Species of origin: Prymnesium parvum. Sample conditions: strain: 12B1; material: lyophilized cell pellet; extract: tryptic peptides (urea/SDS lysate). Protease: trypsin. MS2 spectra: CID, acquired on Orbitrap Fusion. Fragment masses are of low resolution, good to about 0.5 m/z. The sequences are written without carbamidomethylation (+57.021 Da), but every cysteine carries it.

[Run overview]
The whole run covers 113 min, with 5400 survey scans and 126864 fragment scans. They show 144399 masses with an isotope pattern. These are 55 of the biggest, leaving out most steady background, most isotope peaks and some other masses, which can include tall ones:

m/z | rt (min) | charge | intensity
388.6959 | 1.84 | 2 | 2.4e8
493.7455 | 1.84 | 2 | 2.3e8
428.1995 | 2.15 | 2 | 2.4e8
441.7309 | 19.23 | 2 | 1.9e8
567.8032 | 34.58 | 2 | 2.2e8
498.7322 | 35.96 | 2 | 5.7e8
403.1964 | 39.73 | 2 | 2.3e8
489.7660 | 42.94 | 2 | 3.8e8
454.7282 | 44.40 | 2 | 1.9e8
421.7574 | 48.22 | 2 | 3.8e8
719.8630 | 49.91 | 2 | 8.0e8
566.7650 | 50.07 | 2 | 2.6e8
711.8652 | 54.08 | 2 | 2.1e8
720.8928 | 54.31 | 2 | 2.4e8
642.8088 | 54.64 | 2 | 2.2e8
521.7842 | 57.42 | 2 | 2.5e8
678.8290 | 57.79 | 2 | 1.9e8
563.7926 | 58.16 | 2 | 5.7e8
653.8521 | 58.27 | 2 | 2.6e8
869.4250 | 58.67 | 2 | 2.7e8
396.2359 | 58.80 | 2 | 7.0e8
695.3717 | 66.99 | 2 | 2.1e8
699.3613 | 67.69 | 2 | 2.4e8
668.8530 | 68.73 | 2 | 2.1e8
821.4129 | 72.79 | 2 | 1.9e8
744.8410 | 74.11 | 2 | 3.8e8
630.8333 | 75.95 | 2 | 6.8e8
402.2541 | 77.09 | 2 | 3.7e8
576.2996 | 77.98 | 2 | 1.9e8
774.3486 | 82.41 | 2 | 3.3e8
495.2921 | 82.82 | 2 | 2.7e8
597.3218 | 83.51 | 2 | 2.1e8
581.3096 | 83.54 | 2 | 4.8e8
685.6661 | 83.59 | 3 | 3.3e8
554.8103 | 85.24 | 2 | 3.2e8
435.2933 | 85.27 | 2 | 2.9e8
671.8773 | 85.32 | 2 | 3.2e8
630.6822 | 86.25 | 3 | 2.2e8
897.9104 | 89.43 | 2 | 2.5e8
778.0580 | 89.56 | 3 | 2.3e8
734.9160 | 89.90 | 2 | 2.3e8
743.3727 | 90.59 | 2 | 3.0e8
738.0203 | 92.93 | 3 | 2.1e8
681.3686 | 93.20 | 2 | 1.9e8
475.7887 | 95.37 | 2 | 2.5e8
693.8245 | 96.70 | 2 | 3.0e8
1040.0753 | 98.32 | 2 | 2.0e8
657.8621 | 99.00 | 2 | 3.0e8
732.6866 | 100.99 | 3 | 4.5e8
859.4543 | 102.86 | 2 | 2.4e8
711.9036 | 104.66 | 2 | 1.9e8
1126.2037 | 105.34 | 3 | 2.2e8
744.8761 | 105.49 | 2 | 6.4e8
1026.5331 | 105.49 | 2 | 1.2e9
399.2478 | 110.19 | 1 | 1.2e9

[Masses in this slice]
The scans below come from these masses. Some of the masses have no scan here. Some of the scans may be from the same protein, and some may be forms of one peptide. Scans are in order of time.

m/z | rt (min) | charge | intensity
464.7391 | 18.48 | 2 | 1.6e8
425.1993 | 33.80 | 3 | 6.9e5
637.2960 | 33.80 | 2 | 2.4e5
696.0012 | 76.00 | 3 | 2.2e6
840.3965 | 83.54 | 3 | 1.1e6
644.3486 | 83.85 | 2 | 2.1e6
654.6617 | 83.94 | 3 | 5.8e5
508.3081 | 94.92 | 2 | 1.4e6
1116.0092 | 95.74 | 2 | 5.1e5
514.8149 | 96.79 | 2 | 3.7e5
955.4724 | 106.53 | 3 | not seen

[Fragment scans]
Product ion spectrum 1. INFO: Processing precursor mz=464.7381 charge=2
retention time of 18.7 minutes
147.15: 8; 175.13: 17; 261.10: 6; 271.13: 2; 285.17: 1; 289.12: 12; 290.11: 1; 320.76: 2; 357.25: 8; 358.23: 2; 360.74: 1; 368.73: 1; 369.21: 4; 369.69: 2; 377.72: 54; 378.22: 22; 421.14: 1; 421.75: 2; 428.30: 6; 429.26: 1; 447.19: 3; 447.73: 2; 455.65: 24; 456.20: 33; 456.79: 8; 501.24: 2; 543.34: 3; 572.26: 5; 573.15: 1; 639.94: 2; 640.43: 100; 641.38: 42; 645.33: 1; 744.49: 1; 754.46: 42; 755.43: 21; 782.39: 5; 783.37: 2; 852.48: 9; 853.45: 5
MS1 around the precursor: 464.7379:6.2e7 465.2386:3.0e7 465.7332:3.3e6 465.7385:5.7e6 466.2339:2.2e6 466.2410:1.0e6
Shortlist: unidentified

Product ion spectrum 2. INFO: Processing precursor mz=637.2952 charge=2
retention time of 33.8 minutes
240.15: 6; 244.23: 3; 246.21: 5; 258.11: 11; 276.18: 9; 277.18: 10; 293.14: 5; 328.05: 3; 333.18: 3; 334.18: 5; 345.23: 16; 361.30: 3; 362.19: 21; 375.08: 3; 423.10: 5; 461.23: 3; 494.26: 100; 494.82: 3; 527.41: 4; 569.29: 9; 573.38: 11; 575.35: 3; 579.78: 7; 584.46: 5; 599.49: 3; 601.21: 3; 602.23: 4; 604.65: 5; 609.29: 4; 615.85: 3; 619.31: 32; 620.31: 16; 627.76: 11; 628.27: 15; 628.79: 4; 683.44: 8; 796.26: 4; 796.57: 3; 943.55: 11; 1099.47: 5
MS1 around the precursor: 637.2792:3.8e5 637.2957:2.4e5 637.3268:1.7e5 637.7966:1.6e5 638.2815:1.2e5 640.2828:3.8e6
Shortlist:
1. DSQFLNGHEAR (prob. 0.99)
Ions assigned: y2 246.21, y5-H2O++ 276.18, b4-NH3 461.23, y4-H2O 494.26, y5 569.29, b5-H2O 573.38, y10++ 579.78, precursor-H2O++ 628.27, y6 683.44, y7 796.57, y8 943.55, b10 1099.47

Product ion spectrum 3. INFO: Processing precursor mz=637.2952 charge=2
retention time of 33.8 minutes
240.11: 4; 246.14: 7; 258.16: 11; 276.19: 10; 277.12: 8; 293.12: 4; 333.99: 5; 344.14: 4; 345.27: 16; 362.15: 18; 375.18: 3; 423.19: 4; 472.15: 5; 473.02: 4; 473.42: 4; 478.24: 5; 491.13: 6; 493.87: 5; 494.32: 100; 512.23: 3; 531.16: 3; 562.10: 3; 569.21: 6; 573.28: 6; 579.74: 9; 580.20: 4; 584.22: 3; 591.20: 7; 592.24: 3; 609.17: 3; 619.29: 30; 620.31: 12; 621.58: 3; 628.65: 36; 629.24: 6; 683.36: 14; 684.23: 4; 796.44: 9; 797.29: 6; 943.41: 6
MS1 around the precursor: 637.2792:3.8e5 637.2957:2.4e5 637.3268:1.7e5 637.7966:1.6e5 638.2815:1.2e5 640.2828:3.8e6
Same precursor as scan 2 and at about the same time. The peaks in common include that scan's y2, y5, y6, y7, y8 and y10++.
Shortlist:
1. DSQFLNGHEAR (prob. 0.99)
Ions assigned: y2 246.14, y5-H2O++ 276.19, y3 375.18, b4 478.24, y4-H2O 494.32, y4 512.23, y5 569.21, b5-H2O 573.28, y10++ 579.74, b5 591.20, b5 13C 592.24, precursor-H2O++ 628.65, y6 683.36, y6 13C 684.23, y7 796.44, y7 13C 797.29, y8 943.41

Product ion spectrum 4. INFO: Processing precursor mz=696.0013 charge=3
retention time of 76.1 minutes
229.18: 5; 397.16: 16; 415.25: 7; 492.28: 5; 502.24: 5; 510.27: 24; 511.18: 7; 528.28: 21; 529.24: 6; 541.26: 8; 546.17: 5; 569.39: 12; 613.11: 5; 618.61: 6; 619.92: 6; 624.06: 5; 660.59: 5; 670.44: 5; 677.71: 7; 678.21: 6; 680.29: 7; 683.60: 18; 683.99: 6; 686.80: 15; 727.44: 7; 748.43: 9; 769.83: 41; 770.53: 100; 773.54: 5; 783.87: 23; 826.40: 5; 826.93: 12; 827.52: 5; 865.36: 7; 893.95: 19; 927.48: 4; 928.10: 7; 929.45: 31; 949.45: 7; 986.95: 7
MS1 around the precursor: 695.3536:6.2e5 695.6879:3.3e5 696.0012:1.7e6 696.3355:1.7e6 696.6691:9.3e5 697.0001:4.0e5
Shortlist:
1. LDAGYACVVGHESGEGPVLR (prob. 0.99)
Ions assigned: b2 229.18, a5 492.28, b5-H2O 502.24, y5 541.26, y11++ 569.39, y6 670.44, b13++ 680.29, y7 727.44, y14++ 748.43, b15++ 773.54, y15++ 783.87, y16++ 865.36, y17++ 893.95, y18++ 929.45, b9 949.45, y19++ 986.95

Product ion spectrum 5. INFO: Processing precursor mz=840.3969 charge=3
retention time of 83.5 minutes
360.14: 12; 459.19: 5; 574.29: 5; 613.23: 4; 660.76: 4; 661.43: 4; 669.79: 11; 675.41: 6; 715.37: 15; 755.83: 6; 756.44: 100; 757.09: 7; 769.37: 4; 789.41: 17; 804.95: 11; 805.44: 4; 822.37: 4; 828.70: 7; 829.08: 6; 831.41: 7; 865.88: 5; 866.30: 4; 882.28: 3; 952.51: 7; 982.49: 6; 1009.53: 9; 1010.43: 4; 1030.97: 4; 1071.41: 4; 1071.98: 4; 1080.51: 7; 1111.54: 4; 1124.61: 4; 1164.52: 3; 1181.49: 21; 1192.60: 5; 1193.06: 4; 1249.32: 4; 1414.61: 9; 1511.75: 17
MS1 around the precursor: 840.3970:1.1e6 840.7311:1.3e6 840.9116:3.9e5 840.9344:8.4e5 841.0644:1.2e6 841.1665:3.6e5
Shortlist:
1. QANAHTFIVENLGDGYNTDVGQR (prob. 0.99)
Ions assigned: y3 360.14, y4 459.19, y5 574.29, b11++ 613.23, b12++ 669.79, y6 675.41, b14++ 755.83, y14++ 769.37, y7 789.41, b16++ 865.88, y8 952.51, b9 982.49, y9 1009.53, y9 13C 1010.43, b19++ 1030.97, b20++ 1080.51, b10 1111.54, y10 1124.61, y11 1181.49

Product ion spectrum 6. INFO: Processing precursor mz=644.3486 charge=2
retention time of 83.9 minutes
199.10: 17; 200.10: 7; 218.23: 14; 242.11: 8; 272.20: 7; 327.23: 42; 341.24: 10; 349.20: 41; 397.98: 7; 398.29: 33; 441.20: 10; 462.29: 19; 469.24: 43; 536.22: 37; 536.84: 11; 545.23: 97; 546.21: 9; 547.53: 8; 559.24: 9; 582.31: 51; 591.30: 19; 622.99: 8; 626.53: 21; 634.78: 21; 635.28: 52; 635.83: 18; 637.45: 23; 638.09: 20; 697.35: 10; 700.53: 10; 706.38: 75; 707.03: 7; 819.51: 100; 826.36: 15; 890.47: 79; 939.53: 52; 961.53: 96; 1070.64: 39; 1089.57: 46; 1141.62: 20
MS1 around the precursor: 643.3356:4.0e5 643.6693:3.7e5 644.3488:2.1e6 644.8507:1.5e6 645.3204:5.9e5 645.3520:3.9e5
Shortlist:
1. VVQAALDEIMAK (prob. 0.99)
Ions assigned: b2 199.10, y2 218.23, b3 327.23, y3 349.20, b4 398.29, a5 441.20, y4 462.29, b5 469.24, y10++ 545.23, b6 582.31, y5 591.30, precursor-H2O++ 635.28, b7 697.35, y6 706.38, y7 819.51, b8 826.36, y8 890.47, b9 939.53, y9 961.53, b10 1070.64, y10 1089.57, b11 1141.62

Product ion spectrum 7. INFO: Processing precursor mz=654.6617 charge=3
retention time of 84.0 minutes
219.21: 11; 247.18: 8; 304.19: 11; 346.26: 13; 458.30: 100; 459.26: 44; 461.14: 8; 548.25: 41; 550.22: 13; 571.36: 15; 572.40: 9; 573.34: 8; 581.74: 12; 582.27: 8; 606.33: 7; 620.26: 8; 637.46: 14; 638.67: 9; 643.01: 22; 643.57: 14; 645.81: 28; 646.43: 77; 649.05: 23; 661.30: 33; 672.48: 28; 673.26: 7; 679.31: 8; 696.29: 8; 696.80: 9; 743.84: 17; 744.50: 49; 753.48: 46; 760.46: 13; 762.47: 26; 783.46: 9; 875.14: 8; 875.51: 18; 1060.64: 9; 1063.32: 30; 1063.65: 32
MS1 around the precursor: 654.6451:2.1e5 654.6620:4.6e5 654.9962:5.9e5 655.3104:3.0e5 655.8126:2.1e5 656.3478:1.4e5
Shortlist:
1. KSEIDPFEESGATLPSVR (prob. 0.90)
Ions assigned: y4 or b4 458.30, y5 571.36, b10++ 581.74, b12++ 645.81, precursor-H2O+++ 649.05, y6 672.48, b13++ 696.80, b14-H2O++ or y14-H2O++ 743.84, y8-NH3 783.46

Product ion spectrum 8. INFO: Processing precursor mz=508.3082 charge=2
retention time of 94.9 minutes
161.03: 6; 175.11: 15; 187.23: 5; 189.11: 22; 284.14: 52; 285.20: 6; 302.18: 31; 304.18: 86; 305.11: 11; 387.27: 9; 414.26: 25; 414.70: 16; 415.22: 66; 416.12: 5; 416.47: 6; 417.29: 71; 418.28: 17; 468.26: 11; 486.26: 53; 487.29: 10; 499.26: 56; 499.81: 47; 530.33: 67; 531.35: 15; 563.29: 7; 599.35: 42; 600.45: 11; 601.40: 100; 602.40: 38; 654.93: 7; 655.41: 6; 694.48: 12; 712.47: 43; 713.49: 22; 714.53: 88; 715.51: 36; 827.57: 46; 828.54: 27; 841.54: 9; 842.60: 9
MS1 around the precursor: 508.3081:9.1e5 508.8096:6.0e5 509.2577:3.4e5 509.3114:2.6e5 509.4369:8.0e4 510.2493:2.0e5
Shortlist:
1. STIIALLER (prob. 0.99)
Ions assigned: a2 161.03, y1 175.11, b2 189.11, b3-H2O 284.14, b3 302.18, y2 304.18, a4 387.27, y7++ 414.26, b4 415.22, b4 13C 416.12, y3 417.29, y3 13C 418.28, b5-H2O 468.26, b5 486.26, b5 13C 487.29, precursor-H2O++ 499.26, y4 530.33, y4 13C 531.35, b6 599.35, b6 13C 600.45, y5 601.40, y5 13C 602.40, b7-H2O 694.48, b7 712.47, b7 13C 713.49, y6 714.53, y6 13C 715.51, y7 827.57, y7 13C 828.54, b8 841.54

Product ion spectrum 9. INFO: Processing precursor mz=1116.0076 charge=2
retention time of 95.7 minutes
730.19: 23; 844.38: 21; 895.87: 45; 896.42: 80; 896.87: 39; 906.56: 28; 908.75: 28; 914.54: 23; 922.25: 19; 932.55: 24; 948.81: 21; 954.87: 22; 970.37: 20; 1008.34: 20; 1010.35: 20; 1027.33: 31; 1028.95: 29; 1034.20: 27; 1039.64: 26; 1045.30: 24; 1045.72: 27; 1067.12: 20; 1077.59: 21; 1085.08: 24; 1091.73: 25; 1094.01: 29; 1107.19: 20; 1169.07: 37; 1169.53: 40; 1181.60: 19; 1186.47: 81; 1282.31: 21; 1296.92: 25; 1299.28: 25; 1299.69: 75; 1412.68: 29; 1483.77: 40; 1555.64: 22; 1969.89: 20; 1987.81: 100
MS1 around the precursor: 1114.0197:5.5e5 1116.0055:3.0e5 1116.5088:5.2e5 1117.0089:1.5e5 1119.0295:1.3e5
Shortlist:
1. SPGYDDIALICYTSGTTGDPK (prob. 0.90)
Ions assigned: b7-H2O 730.19, b9 932.55, b10 1045.72, precursor-H2O++ 1107.19, y11-NH3 1169.53, y11 1186.47, y12 1299.69, y13 1412.68, y14 1483.77, b19-H2O 1969.89, b19 1987.81

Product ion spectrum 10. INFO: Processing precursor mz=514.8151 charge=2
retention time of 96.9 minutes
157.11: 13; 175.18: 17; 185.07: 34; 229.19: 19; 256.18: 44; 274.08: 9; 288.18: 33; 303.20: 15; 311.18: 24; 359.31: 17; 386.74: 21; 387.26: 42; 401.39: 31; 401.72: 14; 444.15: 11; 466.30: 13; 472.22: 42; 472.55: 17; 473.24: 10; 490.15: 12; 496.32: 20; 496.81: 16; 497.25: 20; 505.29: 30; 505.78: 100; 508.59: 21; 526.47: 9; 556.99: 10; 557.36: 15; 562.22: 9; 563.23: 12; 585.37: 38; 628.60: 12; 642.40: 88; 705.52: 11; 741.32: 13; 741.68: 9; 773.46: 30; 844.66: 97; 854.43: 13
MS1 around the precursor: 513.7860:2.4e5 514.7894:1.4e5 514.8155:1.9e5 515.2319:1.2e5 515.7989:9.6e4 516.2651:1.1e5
Shortlist:
1. LAAMGLALLR (prob. 0.99)
Ions assigned: a2 or y1-H2O 157.11, y1 175.18, b2 185.07, b3 256.18, y2 288.18, a4 359.31, b4 387.26, y3 401.39, b5 444.15, y4 472.22, precursor-H2O++ 505.78, b6 557.36, y5 585.37, y6 642.40, b8 741.32, y7 773.46, y8 844.66, b9 854.43

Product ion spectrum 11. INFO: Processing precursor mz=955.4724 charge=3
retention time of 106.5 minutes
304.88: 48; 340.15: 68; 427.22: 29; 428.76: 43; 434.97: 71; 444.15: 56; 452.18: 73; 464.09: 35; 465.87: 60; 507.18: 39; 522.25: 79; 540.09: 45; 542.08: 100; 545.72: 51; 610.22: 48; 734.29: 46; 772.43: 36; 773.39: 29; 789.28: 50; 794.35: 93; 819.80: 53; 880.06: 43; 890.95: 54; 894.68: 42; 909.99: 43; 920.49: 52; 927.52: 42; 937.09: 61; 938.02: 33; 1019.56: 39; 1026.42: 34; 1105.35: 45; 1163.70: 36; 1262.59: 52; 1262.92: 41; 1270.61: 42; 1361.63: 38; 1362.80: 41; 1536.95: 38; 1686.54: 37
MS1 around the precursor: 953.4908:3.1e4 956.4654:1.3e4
Shortlist: unidentified

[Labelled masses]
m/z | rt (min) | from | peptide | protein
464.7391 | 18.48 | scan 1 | unlabelled | -
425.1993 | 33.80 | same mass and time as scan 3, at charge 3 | DSQFLNGHEAR | Bile salt export pump (A0AB34JDX3)
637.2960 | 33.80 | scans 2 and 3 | DSQFLNGHEAR | Bile salt export pump (A0AB34JDX3)
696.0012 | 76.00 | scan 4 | LDAGYACVVGHESGEGPVLR | AMP-dependent synthetase/ligase domain-containing protein (A0AB34J8N2)
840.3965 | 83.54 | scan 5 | QANAHTFIVENLGDGYNTDVGQR | Bile salt export pump (A0AB34JDX3)
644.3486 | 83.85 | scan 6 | VVQAALDEIMAK | Bile salt export pump (A0AB34JDX3)
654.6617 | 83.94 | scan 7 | KSEIDPFEESGATLPSVR | Bile salt export pump (A0AB34JDX3)
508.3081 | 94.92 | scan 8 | STIIALLER | Bile salt export pump (A0AB34JDX3)
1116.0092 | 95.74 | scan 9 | SPGYDDIALICYTSGTTGDPK | AMP-dependent synthetase/ligase domain-containing protein (A0AB34J8N2)
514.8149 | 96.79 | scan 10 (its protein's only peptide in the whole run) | LAAMGLALLR | E3 ubiquitin-protein ligase listerin (A0AB34IQ74) (rests on one peptide)
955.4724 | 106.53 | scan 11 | unlabelled | -

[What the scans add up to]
- Scans 2, 3, 5, 6, 7 and 8: 5 peptides of Bile salt export pump (AB1Y20_022868, A0AB34JDX3). These scans cover residues 426-443, 488-496, 623-634, 694-704 and 1238-1260 of its 1364 residues.
- Scans 4 and 9: 2 peptides of AMP-dependent synthetase/ligase domain-containing protein (AB1Y20_004084, A0AB34J8N2). These scans cover residues 9-28 and 227-247 of its 679 residues.